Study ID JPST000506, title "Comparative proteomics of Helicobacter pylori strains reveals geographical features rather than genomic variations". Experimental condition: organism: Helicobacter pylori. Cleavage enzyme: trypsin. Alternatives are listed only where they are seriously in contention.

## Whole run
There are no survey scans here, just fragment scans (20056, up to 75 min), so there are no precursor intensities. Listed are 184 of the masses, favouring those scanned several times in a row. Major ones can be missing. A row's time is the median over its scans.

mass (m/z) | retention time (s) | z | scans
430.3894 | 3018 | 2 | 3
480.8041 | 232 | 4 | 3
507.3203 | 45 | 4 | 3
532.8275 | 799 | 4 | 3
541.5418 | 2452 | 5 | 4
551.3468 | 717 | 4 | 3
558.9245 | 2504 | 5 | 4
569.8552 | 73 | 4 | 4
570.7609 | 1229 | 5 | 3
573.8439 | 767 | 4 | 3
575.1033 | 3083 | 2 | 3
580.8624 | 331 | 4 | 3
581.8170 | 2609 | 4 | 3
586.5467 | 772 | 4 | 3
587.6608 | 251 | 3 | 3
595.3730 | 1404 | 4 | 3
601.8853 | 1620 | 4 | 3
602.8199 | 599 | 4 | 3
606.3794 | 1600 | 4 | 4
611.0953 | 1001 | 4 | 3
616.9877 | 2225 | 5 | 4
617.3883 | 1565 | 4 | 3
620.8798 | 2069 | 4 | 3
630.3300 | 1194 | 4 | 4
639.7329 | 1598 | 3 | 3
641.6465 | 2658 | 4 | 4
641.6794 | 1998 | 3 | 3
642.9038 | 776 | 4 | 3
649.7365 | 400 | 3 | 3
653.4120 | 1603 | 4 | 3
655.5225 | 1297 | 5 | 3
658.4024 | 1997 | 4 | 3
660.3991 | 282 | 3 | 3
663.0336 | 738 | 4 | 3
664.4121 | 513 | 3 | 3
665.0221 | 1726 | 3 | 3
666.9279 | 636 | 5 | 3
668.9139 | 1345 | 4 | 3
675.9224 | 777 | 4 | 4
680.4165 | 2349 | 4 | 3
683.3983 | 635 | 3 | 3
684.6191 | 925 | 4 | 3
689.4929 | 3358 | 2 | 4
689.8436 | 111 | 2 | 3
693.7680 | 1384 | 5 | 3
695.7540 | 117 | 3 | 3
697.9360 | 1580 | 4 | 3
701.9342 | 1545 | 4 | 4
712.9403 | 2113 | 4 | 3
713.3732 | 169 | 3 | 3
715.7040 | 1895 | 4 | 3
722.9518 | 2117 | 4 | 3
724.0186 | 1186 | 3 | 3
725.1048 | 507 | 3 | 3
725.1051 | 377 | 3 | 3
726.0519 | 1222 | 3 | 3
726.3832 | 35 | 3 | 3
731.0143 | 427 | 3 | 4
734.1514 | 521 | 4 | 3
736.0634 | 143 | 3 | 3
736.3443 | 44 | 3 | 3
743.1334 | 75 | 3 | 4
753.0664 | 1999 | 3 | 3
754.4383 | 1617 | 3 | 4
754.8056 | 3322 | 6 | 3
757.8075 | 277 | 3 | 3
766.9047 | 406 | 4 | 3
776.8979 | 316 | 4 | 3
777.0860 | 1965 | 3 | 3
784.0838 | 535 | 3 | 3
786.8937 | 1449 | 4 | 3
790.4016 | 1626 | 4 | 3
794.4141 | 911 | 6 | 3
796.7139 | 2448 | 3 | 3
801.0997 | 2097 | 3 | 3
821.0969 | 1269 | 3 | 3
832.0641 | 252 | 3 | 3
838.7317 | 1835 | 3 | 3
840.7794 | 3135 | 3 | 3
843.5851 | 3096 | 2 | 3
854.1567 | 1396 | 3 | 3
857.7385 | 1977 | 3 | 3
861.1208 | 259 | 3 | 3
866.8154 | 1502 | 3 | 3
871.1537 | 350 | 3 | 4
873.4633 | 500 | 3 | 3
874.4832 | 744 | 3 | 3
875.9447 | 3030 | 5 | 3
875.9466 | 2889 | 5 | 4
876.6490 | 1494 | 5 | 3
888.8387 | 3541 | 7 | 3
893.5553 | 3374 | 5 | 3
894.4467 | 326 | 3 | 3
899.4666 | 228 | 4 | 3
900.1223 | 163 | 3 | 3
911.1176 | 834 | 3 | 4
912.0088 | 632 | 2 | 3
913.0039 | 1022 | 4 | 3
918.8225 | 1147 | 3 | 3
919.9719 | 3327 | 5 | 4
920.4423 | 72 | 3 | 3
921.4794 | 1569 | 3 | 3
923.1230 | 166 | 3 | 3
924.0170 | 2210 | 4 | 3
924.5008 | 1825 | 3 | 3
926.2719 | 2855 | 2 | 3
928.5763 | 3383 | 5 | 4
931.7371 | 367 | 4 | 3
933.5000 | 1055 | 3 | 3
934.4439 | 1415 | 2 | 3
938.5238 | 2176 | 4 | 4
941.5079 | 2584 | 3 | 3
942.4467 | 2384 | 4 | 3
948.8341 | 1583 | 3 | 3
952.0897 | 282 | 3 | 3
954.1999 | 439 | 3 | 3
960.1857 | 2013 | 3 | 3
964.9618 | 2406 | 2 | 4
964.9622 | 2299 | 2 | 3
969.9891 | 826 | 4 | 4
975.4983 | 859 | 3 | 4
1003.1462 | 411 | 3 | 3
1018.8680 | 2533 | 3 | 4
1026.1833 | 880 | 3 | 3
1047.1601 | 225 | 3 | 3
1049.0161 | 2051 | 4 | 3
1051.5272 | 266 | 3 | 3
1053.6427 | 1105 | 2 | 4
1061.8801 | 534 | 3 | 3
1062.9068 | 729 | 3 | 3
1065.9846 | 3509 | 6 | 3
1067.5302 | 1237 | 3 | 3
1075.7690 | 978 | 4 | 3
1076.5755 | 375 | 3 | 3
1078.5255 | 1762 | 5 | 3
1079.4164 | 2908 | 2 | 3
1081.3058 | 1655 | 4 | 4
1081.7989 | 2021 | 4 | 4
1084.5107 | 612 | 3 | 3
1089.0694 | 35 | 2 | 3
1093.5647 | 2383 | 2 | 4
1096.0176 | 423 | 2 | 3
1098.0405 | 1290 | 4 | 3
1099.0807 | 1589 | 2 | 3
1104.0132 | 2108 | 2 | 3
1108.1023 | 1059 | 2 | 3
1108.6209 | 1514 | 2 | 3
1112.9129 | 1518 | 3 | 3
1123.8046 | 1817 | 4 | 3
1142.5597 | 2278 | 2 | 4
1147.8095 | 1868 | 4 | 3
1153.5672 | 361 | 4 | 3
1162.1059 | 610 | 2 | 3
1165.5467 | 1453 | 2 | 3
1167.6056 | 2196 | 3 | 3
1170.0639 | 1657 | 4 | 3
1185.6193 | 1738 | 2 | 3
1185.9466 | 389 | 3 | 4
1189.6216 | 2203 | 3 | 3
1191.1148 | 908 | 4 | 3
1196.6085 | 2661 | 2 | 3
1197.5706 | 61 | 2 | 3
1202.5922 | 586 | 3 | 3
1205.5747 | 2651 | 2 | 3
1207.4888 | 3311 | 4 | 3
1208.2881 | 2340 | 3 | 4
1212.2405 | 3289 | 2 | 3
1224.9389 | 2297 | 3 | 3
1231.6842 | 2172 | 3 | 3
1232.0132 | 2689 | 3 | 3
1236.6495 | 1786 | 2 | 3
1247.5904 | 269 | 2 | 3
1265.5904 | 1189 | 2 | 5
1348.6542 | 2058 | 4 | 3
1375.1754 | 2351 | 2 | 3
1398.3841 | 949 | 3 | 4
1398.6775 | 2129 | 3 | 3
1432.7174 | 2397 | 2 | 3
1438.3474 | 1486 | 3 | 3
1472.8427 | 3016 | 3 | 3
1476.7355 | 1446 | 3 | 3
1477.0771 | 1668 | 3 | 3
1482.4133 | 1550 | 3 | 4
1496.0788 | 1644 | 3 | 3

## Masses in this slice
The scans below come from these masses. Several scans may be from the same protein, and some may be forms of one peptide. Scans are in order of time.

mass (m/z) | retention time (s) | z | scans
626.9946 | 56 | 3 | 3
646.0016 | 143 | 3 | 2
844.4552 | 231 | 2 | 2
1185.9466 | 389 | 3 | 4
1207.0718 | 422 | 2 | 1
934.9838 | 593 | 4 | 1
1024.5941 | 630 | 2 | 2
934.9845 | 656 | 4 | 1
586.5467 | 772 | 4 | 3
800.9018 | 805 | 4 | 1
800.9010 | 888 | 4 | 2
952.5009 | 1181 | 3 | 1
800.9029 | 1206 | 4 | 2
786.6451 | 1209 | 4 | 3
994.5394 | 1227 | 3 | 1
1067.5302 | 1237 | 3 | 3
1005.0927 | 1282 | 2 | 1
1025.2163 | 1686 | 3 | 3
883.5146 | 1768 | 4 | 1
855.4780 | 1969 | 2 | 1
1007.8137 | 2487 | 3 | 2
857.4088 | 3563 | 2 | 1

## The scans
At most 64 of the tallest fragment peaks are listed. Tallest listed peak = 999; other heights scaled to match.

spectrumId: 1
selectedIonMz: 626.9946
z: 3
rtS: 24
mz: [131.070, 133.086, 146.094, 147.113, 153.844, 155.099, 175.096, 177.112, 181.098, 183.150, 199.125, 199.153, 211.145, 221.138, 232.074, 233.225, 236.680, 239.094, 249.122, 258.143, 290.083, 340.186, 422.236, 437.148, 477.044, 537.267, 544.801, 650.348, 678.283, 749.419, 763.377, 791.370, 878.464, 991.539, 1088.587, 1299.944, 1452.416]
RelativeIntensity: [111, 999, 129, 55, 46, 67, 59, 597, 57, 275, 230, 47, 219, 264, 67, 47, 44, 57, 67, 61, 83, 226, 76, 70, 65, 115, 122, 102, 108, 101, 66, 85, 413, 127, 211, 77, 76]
Matches:
1. AC[Carbamidomethyl]EFLGIPLEVLDFQK [very strong, 99%]
Protein: tRNA-specific 2-thiouridylase MnmA (mnmA, Q9ZJQ0)
Identified fragments: 147.113 y1 | 232.074 b2 | 258.143 y2-NH3 | 340.186 int PLE | 422.236 y3 | 437.148 int C[Carbamidomethyl]EF | 537.267 y4 | 544.801 y9 2+ | 650.348 y5 | 678.283 b6 | 749.419 y6 | 763.377 a7 | 791.370 b7 | 878.464 y7 | 991.539 y8 | 1088.587 y9

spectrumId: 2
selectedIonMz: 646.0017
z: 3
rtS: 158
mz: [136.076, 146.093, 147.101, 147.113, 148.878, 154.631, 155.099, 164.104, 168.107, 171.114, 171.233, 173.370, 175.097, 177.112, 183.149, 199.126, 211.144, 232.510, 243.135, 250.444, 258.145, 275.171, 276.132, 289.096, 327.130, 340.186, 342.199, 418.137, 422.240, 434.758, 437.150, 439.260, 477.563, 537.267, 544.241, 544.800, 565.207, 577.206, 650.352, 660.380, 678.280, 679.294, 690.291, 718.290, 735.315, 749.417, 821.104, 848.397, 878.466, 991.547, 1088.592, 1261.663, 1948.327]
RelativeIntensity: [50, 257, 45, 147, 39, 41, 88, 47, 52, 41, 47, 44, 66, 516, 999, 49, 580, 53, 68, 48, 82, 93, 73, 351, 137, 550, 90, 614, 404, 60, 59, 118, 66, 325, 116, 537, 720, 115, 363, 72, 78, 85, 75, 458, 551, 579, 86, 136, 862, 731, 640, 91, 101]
Against scan 1, this peptide measures about 57.02 Da heavier. Shared peaks include that scan's y3, y4, y5, y6, y7, y8, y9 and y9 2+. Shifted by that mass: scan 1's b2 to 289.096, b6 to 735.315, b7 to 848.397.
Matches:
1. [Carbamidomethyl]-AC[Carbamidomethyl]EFLGIPLEVLDFQK [strong, 85%]
Protein: tRNA-specific 2-thiouridylase MnmA (mnmA, Q9ZJQ0)
Identified fragments: 147.113 y1 | 171.114 int LG | 183.149 int IP-CO | 211.144 int IP | 243.135 int LE | 258.145 y2-NH3 | 275.171 y2 | 276.132 int FQ | 289.096 b2 | 340.186 int PLE | 342.199 int LEV | 418.137 b3 | 422.240 y3 | 437.150 int C[Carbamidomethyl]EF | 439.260 int PLEV | 537.267 y4 | 544.800 y9 2+ | 565.207 b4 | 650.352 y5 | 735.315 b6 | 749.417 y6 | 848.397 b7 | 878.466 y7 | 991.547 y8 | 1088.592 y9

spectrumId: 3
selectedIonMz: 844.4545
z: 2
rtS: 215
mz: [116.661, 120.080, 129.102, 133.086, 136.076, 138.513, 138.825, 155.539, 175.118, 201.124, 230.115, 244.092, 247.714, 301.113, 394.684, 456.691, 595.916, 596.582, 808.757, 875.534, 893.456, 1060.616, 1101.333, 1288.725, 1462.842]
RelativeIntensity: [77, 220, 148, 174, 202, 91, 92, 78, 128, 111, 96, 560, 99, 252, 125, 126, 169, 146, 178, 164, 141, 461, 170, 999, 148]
Matches:
1. DQGVDINALDVLFLR [strong, 90%]
Protein: a variant or close relative of Endolytic murein transglycosylase (mltG, O25309)
Identified fragments: 120.080 imm(F) | 175.118 y1 | 244.092 b2 | 301.113 b3 | 875.534 y7 | 1060.616 y9 | 1288.725 y11

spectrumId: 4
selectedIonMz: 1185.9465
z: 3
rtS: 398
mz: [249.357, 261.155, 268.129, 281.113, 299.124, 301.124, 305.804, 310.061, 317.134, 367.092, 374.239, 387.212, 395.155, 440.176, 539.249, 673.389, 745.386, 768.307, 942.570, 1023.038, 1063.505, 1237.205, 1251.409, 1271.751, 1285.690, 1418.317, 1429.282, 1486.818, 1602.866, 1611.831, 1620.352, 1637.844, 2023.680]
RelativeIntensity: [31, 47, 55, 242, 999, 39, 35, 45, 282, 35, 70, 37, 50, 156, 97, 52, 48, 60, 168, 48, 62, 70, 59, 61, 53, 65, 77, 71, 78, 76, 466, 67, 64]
Matches:
1. NSPIGVQRNFSSSFGIFGGLRGLYNSYYVLNK as its M+1 isotope [weak, 55%]
Protein: a variant or close relative of HomB (homB, B6RSE4), if the peptide is right
Identified fragments: 261.155 y2 | 374.239 y3 | 745.386 y12 2+ | 1602.866 y13 | 1620.352 y29-NH3 2+

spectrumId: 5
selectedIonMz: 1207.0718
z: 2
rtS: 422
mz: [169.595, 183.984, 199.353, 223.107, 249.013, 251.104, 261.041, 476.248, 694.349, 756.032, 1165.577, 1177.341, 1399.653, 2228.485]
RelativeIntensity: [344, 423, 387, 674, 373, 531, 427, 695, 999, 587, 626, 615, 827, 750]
Matches:
1. SYISTYGLEFSGLWDAFNSQK [strong, 90%]
Protein: Outer membrane protein (HG562_05370, A0AAE7TR52)
Identified fragments: 223.107 a2 | 251.104 b2 | 476.248 y4 | 694.349 y6 | 1165.577 y10 | 1399.653 y12

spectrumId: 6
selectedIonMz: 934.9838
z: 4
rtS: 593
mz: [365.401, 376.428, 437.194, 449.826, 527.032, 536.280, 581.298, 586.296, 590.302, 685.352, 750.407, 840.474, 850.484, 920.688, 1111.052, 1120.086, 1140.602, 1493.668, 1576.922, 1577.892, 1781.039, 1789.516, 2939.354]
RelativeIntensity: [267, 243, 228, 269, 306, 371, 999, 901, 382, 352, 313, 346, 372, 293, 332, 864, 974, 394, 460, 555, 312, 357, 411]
Matches:
1. DHGLLTIVDNTFATPYC[Carbamidomethyl]QNPLLLGADIVVH[Carbamidomethyl]SGTK [very weak, 35%]
Protein: Cystathionine gamma-synthase (BB451_00905, A0AB73RRE6), if the peptide is right
Identified fragments: 536.280 b5 | 581.298 b11-H2O 2+ | 586.296 y5 | 590.302 b11 2+ | 685.352 y6 | 750.407 b7 | 1111.052 y20-H2O 2+ | 1120.086 y20 2+ | 1140.602 y11 | 1576.922 y15

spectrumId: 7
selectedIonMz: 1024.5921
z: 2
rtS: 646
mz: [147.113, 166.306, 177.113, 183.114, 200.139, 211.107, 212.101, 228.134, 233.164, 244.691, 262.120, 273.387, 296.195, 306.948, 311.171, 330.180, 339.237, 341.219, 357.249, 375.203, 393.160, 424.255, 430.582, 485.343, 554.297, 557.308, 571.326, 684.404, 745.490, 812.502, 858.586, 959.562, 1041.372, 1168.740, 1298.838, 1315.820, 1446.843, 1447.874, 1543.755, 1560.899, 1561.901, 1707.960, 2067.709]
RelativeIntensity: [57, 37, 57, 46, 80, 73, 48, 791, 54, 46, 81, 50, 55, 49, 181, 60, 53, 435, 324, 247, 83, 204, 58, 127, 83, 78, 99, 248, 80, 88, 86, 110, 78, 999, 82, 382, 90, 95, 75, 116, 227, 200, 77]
Matches:
1. INLFNMFPNVIFLKPLK [moderate, 65%]
2. INLFNMFPNVIFIKPLK [very weak, 35%]
Mass alone cannot separate the I and L versions.
Protein: DUF1523 domain-containing protein (C2R72_00290, A0A2T6VYL2)
Identified fragments, assuming the first: 147.113 y1 | 200.139 a2 | 211.107 b2-NH3 | 212.101 int PN | 228.134 b2 | 262.120 int FN | 311.171 int PNV | 339.237 y3-H2O | 341.219 b3 | 357.249 y3 | 375.203 int NLF | 393.160 int FNM | 424.255 int PNVI | 485.343 y4 | 571.326 int PNVIF | 684.404 int PNVIFL | 745.490 y6 | 858.586 y7 | 1168.740 y10 | 1315.820 y11 | 1446.843 y12 | 1560.899 y13 | 1707.960 y14

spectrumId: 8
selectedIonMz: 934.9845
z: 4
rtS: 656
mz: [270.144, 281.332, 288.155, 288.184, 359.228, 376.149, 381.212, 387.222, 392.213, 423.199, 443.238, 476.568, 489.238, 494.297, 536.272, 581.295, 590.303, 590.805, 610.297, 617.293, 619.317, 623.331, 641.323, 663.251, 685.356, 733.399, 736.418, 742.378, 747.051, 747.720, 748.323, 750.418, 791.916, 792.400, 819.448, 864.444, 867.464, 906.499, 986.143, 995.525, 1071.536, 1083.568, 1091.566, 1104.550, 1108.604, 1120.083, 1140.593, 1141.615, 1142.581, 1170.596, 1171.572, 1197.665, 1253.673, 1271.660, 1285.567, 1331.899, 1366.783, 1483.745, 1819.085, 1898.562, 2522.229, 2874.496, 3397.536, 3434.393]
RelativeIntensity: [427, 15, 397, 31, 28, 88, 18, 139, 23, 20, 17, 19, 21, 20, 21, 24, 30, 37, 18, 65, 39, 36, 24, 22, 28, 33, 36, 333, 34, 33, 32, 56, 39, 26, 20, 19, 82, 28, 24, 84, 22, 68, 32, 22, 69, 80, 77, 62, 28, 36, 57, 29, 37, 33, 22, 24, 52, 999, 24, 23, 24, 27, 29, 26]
Matches:
1. DHGLLTIVDNTFATPYC[Carbamidomethyl]QNPLLLGADIVVH[Carbamidomethyl]SGTK [weak, 40%]
Protein: Cystathionine gamma-synthase (BB451_00905, A0AB73RRE6), if the peptide is right
Identified fragments: 270.144 int ATP | 288.155 y3-NH3 | 392.213 y4 | 423.199 b4 | 536.272 b5 | 581.295 b11-H2O 2+ | 590.303 b11 2+ | 590.805 b11 2+ M+1 | 619.317 b6-H2O | 663.251 int PYC[Carbamidomethyl]QN | 685.356 y6 | 747.051 y20 3+ | 750.418 b7 | 995.525 y9-NH3 | 1071.536 y19 2+ | 1083.568 y10 | 1120.083 y20 2+ | 1140.593 y11 | 1141.615 y11 M+1 | 1170.596 y21 2+ | 1253.673 y12 | 1366.783 y13

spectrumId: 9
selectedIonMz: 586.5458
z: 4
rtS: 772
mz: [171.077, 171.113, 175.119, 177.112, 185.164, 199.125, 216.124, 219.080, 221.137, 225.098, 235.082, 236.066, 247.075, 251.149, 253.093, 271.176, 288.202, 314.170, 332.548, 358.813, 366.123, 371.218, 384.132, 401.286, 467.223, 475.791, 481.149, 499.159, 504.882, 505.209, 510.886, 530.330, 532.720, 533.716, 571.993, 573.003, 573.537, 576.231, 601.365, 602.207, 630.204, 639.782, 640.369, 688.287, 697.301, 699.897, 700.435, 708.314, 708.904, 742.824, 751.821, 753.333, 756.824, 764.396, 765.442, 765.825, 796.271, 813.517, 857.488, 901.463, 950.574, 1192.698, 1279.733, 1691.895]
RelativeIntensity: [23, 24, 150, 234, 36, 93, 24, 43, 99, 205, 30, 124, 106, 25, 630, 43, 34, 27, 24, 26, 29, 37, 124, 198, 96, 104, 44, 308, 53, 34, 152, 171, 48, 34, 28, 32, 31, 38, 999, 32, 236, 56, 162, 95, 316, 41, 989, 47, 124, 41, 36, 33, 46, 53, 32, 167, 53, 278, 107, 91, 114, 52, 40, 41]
Matches:
1. DHMDMPSLHSLEHLVAEIIR [very strong, 99%]
Protein: S-ribosylhomocysteine lyase (luxS, O24931)
Identified fragments: 171.113 int VA | 175.119 y1 | 219.080 int MD-CO | 225.098 a2 | 235.082 b2-H2O | 247.075 int MD | 251.149 int LH | 253.093 b2 | 271.176 y2-NH3 | 288.202 y2 | 314.170 int AEI | 366.123 b3-H2O | 384.132 b3 | 401.286 y3 | 467.223 int HSLE | 475.791 y8 2+ | 481.149 b4-H2O | 499.159 b4 | 510.886 b13 3+ | 530.330 y4 | 532.720 b9 2+ | 571.993 y15 3+ | 576.231 b10 2+ | 601.365 y5 | 602.207 a5 | 630.204 b5 | 640.369 y11 2+ | 688.287 b12-H2O 2+ | 697.301 b12 2+ | 699.897 y12-H2O 2+ | 700.435 y6 | 708.904 y12 2+ | 756.824 b13-H2O 2+ | 765.442 y13 2+ | 765.825 b13 2+ | 796.271 b7-H2O | 813.517 y7 | 857.488 y15 2+ | 950.574 y8 | 1192.698 y10 | 1279.733 y11

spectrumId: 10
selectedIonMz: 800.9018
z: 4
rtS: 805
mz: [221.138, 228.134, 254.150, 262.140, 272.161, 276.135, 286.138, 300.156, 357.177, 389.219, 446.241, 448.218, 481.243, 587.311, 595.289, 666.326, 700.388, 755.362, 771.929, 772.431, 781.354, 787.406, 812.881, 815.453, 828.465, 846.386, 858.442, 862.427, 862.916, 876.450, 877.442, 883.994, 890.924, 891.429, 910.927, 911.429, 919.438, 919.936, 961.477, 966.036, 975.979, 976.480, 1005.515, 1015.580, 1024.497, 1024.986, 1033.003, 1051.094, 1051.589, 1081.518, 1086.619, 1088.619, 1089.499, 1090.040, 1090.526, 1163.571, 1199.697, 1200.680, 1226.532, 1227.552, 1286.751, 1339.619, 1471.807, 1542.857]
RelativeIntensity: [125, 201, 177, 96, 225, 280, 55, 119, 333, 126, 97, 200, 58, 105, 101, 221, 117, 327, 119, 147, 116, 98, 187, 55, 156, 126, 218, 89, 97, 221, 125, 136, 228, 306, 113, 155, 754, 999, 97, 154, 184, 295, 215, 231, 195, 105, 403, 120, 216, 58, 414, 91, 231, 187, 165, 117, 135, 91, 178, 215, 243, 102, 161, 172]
Matches:
1. VATLTDFGAFLNLGGVDGLLHNH[Carbamidomethyl]DAFWDK [weak, 60%]
2. VATLTDFGAFLNLGGVDGLLH[Carbamidomethyl]NHDAFWDK [very weak, 15%]
Same sequence; the site is what is uncertain.
Protein: Small ribosomal subunit protein bS1 (rpsA, P56008), if the peptide is right
Identified fragments, assuming the first: 228.134 int LN | 254.150 b3-H2O | 262.140 y2 | 272.161 b3 | 276.135 int FGA | 286.138 int DGL | 389.219 int GAFL | 446.241 int AFLN | 448.218 y3 | 595.289 y4 | 666.326 y5 | 755.362 y12 2+ | 781.354 y6 | 787.406 b8-H2O | 812.881 y13 2+ | 858.442 b9-H2O | 876.450 b9 | 877.442 b9 M+1 | 890.924 y15 2+ | 891.429 y15 2+ M+1 | 910.927 y16-NH3 2+ | 911.429 y16-NH3 2+ M+1 | 919.438 y16 2+ | 919.936 y16 2+ M+1 | 975.979 y17 2+ | 976.480 y17 2+ M+1 | 1005.515 b10-H2O | 1024.497 y18-NH3 2+ | 1024.986 y18-NH3 2+ M+1 | 1033.003 y18 2+ | 1226.532 y9 | 1227.552 y9 M+1 | 1339.619 y10

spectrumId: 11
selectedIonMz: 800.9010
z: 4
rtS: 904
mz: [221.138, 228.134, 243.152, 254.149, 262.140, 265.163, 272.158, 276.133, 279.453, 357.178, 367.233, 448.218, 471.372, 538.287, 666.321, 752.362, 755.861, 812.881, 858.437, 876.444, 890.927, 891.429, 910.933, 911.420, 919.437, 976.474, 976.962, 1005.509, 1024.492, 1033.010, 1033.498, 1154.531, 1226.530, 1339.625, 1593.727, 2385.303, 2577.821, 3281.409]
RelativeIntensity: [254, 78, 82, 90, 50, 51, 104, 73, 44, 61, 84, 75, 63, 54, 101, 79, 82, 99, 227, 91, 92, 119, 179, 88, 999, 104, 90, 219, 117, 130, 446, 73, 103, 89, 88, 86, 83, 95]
Matches:
1. VATLTDFGAFLNLGGVDGLLHNH[Carbamidomethyl]DAFWDK [very weak, 15%]
2. VATLTDFGAFLNLGGVDGLLH[Carbamidomethyl]NHDAFWDK [very weak, 15%]
Same sequence; the site is what is uncertain.
Protein: Small ribosomal subunit protein bS1 (rpsA, P56008), if the peptide is right
Identified fragments, assuming the first: 228.134 int LN | 254.149 b3-H2O | 262.140 y2 | 272.158 b3 | 276.133 int FGA | 367.233 b4-H2O | 448.218 y3 | 666.321 y5 | 812.881 y13 2+ | 858.437 b9-H2O | 876.444 b9 | 890.927 y15 2+ | 891.429 y15 2+ M+1 | 910.933 y16-NH3 2+ | 911.420 y16-NH3 2+ M+1 | 919.437 y16 2+ | 1005.509 b10-H2O | 1024.492 y18-NH3 2+ | 1033.010 y18 2+ | 1226.530 y9 | 1339.625 y10

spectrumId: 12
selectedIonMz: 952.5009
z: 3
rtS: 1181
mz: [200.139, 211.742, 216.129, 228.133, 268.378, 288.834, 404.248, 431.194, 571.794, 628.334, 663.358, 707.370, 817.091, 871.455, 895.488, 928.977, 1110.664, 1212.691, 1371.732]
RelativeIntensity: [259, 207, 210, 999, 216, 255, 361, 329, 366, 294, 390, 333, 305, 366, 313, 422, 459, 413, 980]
Matches:
1. [Carbamidomethyl]-LGIENKPAFDISAAC[Carbamidomethyl]TGFIYLLSVAK [very weak, 30%]
Protein: Beta-ketoacyl-[acyl-carrier-protein] synthase III (fabH, O24994), if the peptide is right
Identified fragments: 200.139 a2 | 228.133 b2 | 404.248 y4 | 431.194 int PAFD | 571.794 b10 2+ | 628.334 b11 2+ | 707.370 b13 2+ | 1110.664 y10 | 1371.732 y12

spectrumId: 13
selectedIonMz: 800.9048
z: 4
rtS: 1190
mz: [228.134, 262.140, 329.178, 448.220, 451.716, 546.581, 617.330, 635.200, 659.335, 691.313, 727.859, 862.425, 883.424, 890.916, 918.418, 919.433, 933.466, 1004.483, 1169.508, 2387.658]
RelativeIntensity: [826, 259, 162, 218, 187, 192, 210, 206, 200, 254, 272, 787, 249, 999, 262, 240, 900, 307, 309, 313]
Matches:
1. [Carbamidomethyl]-VATLTDFGAFLNLGGVDGLLHNHDAFWDK [weak, 40%]
Protein: Small ribosomal subunit protein bS1 (rpsA, P56008), if the peptide is right
Identified fragments: 228.134 b2 | 262.140 y2 | 329.178 b3 | 448.220 y3 | 862.425 b8 | 890.916 y16 2+ | 918.418 y7 | 919.433 y7 M+1 | 933.466 b9 | 1004.483 y18 2+ | 1169.508 y9

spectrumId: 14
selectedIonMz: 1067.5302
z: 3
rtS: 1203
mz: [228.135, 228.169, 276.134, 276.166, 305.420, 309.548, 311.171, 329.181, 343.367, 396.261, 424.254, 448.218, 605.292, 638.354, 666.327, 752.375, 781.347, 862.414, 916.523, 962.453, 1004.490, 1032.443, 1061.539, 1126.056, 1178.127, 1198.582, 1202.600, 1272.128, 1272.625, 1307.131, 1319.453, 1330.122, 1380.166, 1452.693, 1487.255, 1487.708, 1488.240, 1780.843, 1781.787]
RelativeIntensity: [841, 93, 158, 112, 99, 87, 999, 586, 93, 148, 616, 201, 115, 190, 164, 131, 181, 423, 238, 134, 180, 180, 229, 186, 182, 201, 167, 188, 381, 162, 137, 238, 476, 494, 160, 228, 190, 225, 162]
Matches:
1. [Carbamidomethyl]-VATLTDFGAFLNLGGVDGLLHNHDAFWDK [weak, 40%]
Protein: Small ribosomal subunit protein bS1 (rpsA, P56008), if the peptide is right
Identified fragments: 228.135 b2 | 276.134 int FGA | 311.171 b3-H2O | 329.181 b3 | 424.254 b4-H2O | 448.218 y3 | 666.327 y5 | 781.347 y6 | 862.414 b8 | 1004.490 y18 2+ | 1032.443 y8 | 1061.539 parent-H2O 3+ | 1126.056 y20-NH3 2+ | 1198.582 y22 2+ | 1272.128 y23 2+ | 1272.625 y23 2+ M+1 | 1380.166 y25 2+ | 1452.693 y12 | 1487.255 y27 2+ | 1780.843 y16

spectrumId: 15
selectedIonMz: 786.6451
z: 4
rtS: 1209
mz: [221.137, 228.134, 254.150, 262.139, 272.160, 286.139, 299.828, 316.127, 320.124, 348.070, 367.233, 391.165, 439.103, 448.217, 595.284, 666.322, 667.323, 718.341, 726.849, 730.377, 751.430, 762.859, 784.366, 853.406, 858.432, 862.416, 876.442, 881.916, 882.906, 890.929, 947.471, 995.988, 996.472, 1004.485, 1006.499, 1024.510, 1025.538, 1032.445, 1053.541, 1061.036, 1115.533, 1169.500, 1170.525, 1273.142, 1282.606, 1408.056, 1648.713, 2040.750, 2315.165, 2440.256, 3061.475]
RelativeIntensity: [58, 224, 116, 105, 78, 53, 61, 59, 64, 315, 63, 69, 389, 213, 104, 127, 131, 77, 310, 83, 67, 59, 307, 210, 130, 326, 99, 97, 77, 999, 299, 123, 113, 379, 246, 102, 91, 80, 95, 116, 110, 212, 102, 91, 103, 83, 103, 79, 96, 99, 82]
Matches:
1. VATLTDFGAFLNLGGVDGLLHNHDAFWDK [very strong, 99%]
Protein: Small ribosomal subunit protein bS1 (rpsA, P56008)
Identified fragments: 228.134 int LN | 254.150 b3-H2O | 262.139 y2 | 272.160 b3 | 286.139 int DGL | 320.124 int DFG | 367.233 b4-H2O | 391.165 int DFGA | 448.217 y3 | 595.284 y4 | 666.322 y5 | 718.341 y12-NH3 2+ | 726.849 y12 2+ | 730.377 b7-H2O | 784.366 y13 2+ | 853.406 y15-H2O 2+ | 858.432 b9-H2O | 862.416 y15 2+ | 876.442 b9 | 881.916 y16-H2O 2+ | 890.929 y16 2+ | 947.471 y17 2+ | 995.988 y18-NH3 2+ | 1004.485 y18 2+ | 1032.445 y8 | 1061.036 y19 2+ | 1169.500 y9 | 1282.606 y10

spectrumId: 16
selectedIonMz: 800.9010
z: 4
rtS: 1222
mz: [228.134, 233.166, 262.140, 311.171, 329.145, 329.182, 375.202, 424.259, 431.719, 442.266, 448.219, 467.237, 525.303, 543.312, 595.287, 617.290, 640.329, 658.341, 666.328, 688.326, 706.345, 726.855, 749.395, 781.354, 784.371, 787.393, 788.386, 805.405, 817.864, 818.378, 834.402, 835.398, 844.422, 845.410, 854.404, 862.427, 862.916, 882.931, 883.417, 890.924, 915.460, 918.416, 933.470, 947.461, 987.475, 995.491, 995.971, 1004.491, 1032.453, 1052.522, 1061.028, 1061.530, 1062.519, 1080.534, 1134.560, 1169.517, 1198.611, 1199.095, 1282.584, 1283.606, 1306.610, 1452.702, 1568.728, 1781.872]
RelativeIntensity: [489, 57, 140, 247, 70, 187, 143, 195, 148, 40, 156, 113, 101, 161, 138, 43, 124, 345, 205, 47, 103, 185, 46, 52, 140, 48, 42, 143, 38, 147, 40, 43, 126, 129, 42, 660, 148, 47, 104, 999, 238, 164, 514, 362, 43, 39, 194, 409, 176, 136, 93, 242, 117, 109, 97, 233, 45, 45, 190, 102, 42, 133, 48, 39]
Against scan 15, this peptide measures about 57.02 Da heavier. Shared peaks include that scan's y9, y10, y12 2+, y13 2+, y16 2+, y17 2+, y18 2+ and y19 2+. Moved by the same mass: that scan's b3 to 329.182, b9 to 933.470.
Matches:
1. [Carbamidomethyl]-VATLTDFGAFLNLGGVDGLLHNHDAFWDK [moderate, 70%]
Protein: Small ribosomal subunit protein bS1 (rpsA, P56008), if the peptide is right
Identified fragments: 228.134 b2 | 262.140 y2 | 311.171 b3-H2O | 329.145 int GGVD | 329.182 b3 | 375.202 int FLN | 424.259 b4-H2O | 442.266 b4 | 448.219 y3 | 525.303 b5-H2O | 543.312 b5 | 595.287 y4 | 640.329 b6-H2O | 658.341 b6 | 666.328 y5 | 726.855 y12 2+ | 781.354 y6 | 784.371 y13 2+ | 787.393 b7-H2O | 788.386 b7-H2O M+1 | 805.405 b7 | 844.422 b8-H2O | 862.427 b8 | 890.924 y16 2+ | 915.460 b9-H2O | 918.416 y7 | 933.470 b9 | 947.461 y17 2+ | 995.491 y18-H2O 2+ | 995.971 y18-NH3 2+ | 1004.491 y18 2+ | 1032.453 y8 | 1052.522 y19-NH3 2+ | 1061.028 y19 2+ | 1062.519 b10-H2O | 1080.534 b10 | 1134.560 y20 2+ | 1169.517 y9 | 1198.611 y22 2+ | 1199.095 y22 2+ M+1 | 1282.584 y10 | 1283.606 y10 M+1 | 1452.702 y12

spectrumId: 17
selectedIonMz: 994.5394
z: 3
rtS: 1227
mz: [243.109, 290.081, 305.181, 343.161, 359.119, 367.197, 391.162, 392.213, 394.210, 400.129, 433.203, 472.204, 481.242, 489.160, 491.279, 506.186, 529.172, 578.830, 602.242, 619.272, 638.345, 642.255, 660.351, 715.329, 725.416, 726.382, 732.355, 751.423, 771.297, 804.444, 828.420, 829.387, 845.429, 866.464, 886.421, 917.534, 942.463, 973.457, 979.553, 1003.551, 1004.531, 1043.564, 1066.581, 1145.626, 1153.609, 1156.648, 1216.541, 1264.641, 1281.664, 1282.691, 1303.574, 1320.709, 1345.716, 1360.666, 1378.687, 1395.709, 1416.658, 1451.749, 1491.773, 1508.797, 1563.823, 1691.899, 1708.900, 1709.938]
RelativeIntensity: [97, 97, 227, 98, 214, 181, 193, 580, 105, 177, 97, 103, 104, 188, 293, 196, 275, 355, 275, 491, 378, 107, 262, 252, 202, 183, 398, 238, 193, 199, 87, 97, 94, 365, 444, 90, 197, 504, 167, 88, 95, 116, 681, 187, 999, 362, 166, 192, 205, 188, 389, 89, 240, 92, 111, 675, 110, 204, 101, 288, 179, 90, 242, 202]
Matches:
1. IDNKFIINPNTSLLNQSSLDLFVSGTK as its M+3 isotope [strong, 95%]
Protein: a variant or close relative of Polyribonucleotide nucleotidyltransferase (pnp, A0ABD7CDW2)
Identified fragments: 305.181 y3 | 343.161 b3 | 392.213 y4 | 491.279 y5 | 638.345 y6 | 751.423 y7 | 866.464 y8 | 979.553 y9 | 1066.581 y10 | 1153.609 y11 | 1264.641 y12-NH3 | 1281.664 y12 | 1378.687 y13-NH3 | 1395.709 y13 | 1491.773 y14-NH3 | 1508.797 y14 | 1691.899 y16-NH3 | 1708.900 y16

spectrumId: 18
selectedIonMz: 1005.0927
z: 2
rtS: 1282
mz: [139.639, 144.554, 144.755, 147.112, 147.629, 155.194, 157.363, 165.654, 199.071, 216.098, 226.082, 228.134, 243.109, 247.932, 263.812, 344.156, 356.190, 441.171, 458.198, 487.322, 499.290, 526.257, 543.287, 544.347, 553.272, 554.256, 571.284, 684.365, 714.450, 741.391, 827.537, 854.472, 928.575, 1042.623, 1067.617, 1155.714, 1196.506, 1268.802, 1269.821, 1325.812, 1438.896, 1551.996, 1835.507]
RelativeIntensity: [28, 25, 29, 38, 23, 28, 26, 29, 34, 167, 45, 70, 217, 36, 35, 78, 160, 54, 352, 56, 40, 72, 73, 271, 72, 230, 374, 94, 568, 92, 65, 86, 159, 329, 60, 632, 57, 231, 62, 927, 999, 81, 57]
Matches:
1. SQQNILGIINTIGLGNILK [very strong, 99%]
Protein: Transporter (HK440_03405, A0AAE7AT12)
Identified fragments: 147.112 y1 | 199.071 b2-NH3 | 216.098 b2 | 228.134 int NI | 243.109 int QN | 344.156 b3 | 356.190 int QNI | 441.171 b4-NH3 | 458.198 b4 | 487.322 y4 | 543.287 a5 | 544.347 y5 | 553.272 b5-H2O | 554.256 b5-NH3 | 571.284 b5 | 684.365 b6 | 714.450 y7 | 741.391 b7 | 827.537 y8 | 854.472 b8 | 928.575 y9 | 1042.623 y10 | 1155.714 y11 | 1268.802 y12 | 1269.821 y12 M+1 | 1325.812 y13 | 1438.896 y14 | 1551.996 y15

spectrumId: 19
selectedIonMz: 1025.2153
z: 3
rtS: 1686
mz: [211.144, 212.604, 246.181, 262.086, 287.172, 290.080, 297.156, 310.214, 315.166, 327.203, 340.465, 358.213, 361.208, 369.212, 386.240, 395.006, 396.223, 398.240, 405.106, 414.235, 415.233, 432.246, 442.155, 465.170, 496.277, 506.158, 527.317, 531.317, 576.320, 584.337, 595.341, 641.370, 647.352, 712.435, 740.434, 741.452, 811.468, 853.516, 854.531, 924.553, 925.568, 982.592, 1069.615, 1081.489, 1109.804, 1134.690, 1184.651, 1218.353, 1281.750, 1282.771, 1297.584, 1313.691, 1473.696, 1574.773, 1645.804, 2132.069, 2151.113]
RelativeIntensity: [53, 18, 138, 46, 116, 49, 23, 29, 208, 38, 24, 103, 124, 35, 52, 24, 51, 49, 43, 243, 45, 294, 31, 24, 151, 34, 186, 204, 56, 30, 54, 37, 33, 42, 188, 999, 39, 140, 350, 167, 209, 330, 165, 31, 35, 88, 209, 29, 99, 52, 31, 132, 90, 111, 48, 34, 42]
Matches:
1. SGGIVIGGVIAPIFFATC[Carbamidomethyl]EDSGALPIVADVK [very strong, 99%]
Protein: Aconitate hydratase B (acnB, P56418)
Identified fragments: 211.144 int PI | 246.181 y2 | 262.086 int TC[Carbamidomethyl] | 287.172 a4 | 290.080 int C[Carbamidomethyl]E | 297.156 b4-H2O | 310.214 int PIV | 315.166 b4 | 327.203 int GGIV | 358.213 int PIF | 361.208 y3 | 386.240 a5 | 396.223 b5-H2O | 405.106 int C[Carbamidomethyl]ED | 414.235 b5 | 415.233 b5 M+1 | 432.246 y4 | 496.277 int PIVAD | 506.158 int TC[Carbamidomethyl]ED | 527.317 b6 | 531.317 y5 | 576.320 int PIFFA | 584.337 b7 | 595.341 int PIVADV | 641.370 b8 | 712.435 a9 | 740.434 b9 | 741.452 y7 | 853.516 b10 | 854.531 y8 | 924.553 b11 | 925.568 y9 | 982.592 y10 | 1069.615 y11 | 1134.690 b13 | 1184.651 y12 | 1281.750 b14 | 1282.771 b14 M+1 | 1313.691 y13 | 1574.773 y15 | 1645.804 y16 | 2132.069 y20-H2O

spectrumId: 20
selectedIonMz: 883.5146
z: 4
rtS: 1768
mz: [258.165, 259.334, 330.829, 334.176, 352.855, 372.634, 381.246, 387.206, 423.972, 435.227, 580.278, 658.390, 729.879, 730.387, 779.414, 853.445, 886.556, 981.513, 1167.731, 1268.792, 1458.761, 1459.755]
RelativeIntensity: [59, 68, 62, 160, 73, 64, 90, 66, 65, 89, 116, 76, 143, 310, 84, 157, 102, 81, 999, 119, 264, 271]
Matches: unidentified

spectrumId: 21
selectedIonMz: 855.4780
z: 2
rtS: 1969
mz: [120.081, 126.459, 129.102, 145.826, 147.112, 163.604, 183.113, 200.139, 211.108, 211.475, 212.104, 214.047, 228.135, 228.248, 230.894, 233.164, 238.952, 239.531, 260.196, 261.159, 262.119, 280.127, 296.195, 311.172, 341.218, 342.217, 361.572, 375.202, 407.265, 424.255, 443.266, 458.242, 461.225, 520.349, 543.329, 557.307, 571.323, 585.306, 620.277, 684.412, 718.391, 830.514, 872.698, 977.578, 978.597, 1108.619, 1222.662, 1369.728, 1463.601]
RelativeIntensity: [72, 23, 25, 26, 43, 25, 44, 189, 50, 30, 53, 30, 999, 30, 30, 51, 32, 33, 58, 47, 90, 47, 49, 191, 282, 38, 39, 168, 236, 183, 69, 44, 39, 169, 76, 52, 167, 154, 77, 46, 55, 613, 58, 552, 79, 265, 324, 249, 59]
Matches:
1. INLFNMFPNVIFLK [weak, 60%]
2. INLFNMFPNVIFIK [very weak, 35%]
Mass alone cannot separate the I and L versions.
Protein: DUF1523 domain-containing protein (C2R72_00290, A0A2T6VYL2)
Identified fragments, assuming the first: 120.081 imm(F) | 129.102 y1-H2O | 147.112 y1 | 200.139 a2 | 211.108 b2-NH3 | 212.104 int PN | 228.135 b2 | 233.164 int LF-CO | 260.196 y2 | 261.159 int LF | 262.119 int FN | 311.172 int PNV | 341.218 b3 | 342.217 b3 M+1 | 375.202 int NLF | 407.265 y3 | 424.255 int PNVI | 458.242 int FPNV | 520.349 y4 | 571.323 int PNVIF | 585.306 b5-NH3 | 684.412 int PNVIFL | 830.514 y7 | 977.578 y8 | 978.597 y8 M+1 | 1108.619 y9 | 1222.662 y10 | 1369.728 y11

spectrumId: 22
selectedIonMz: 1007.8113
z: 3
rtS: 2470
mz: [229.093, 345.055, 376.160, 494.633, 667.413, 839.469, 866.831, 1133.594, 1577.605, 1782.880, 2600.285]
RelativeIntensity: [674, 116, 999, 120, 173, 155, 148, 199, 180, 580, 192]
Matches:
1. NNFIGGGVFNDPFFQQFFGDLGDMIPK [weak, 60%]
Protein: a variant or close relative of HtrA (htrA, A0A5P6A791), if the peptide is right
Identified fragments: 229.093 b2 | 376.160 b3 | 1782.880 b16

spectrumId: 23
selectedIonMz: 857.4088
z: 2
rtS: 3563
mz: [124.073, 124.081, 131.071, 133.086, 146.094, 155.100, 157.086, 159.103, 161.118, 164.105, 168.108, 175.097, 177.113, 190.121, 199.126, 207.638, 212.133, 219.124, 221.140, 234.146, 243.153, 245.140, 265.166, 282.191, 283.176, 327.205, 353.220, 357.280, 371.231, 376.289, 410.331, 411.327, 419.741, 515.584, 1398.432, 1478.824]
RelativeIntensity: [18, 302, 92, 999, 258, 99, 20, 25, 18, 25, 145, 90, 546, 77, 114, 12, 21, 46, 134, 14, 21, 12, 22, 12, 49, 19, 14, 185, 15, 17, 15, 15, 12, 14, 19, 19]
Matches: unassigned

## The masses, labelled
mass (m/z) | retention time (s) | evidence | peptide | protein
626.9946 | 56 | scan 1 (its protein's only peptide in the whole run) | AC[Carbamidomethyl]EFLGIPLEVLDFQK | mnmA (rests on one peptide)
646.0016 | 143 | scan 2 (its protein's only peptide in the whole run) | [Carbamidomethyl]-AC[Carbamidomethyl]EFLGIPLEVLDFQK | mnmA (rests on one peptide)
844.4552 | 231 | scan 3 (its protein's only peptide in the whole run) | DQGVDINALDVLFLR | a variant or close relative of mltG (rests on one peptide)
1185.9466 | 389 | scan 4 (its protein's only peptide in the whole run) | NSPIGVQRNFSSSFGIFGGLRGLYNSYYVLNK as its M+1 isotope (uncertain) | a variant or close relative of homB, if the peptide is right (rests on one peptide)
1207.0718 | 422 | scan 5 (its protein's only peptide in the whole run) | SYISTYGLEFSGLWDAFNSQK | Outer membrane protein (A0AAE7TR52) (rests on one peptide)
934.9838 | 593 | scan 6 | DHGLLTIVDNTFATPYC[Carbamidomethyl]QNPLLLGADIVVH[Carbamidomethyl]SGTK (only a guess) | Cystathionine gamma-synthase (A0AB73RRE6), if the peptide is right
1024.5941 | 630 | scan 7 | INLFNMFPNVIFLKPLK (I or L uncertain) | DUF1523 domain-containing protein (A0A2T6VYL2)
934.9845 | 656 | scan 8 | DHGLLTIVDNTFATPYC[Carbamidomethyl]QNPLLLGADIVVH[Carbamidomethyl]SGTK (only a guess) | Cystathionine gamma-synthase (A0AB73RRE6), if the peptide is right
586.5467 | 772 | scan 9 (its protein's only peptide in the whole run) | DHMDMPSLHSLEHLVAEIIR | luxS (rests on one peptide)
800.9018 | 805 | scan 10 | VATLTDFGAFLNLGGVDGLLHNH[Carbamidomethyl]DAFWDK (uncertain) | rpsA, if the peptide is right
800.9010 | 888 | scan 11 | VATLTDFGAFLNLGGVDGLLHNH[Carbamidomethyl]DAFWDK (only a guess) | rpsA, if the peptide is right
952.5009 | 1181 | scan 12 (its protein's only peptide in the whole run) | [Carbamidomethyl]-LGIENKPAFDISAAC[Carbamidomethyl]TGFIYLLSVAK (only a guess) | fabH, if the peptide is right (rests on one peptide)
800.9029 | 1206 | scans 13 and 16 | [Carbamidomethyl]-VATLTDFGAFLNLGGVDGLLHNHDAFWDK (uncertain) | rpsA, if the peptide is right
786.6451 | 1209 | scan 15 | VATLTDFGAFLNLGGVDGLLHNHDAFWDK | rpsA
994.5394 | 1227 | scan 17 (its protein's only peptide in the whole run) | IDNKFIINPNTSLLNQSSLDLFVSGTK as its M+3 isotope | a variant or close relative of pnp (rests on one peptide)
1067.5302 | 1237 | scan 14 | [Carbamidomethyl]-VATLTDFGAFLNLGGVDGLLHNHDAFWDK (only a guess) | rpsA, if the peptide is right
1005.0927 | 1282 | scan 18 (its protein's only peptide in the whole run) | SQQNILGIINTIGLGNILK | Transporter (A0AAE7AT12) (rests on one peptide)
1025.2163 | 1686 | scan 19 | SGGIVIGGVIAPIFFATC[Carbamidomethyl]EDSGALPIVADVK | acnB
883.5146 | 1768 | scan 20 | unlabelled | -
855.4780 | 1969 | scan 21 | INLFNMFPNVIFLK (I or L uncertain) | DUF1523 domain-containing protein (A0A2T6VYL2)
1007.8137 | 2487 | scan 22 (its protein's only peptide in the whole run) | NNFIGGGVFNDPFFQQFFGDLGDMIPK (uncertain) | a variant or close relative of htrA, if the peptide is right (rests on one peptide)
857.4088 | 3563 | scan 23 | unlabelled | -

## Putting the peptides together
- Scans 7 and 21: 2 peptides of DUF1523 domain-containing protein (C2R72_00290, A0A2T6VYL2). These scans cover residues 123-139 of its 177 residues.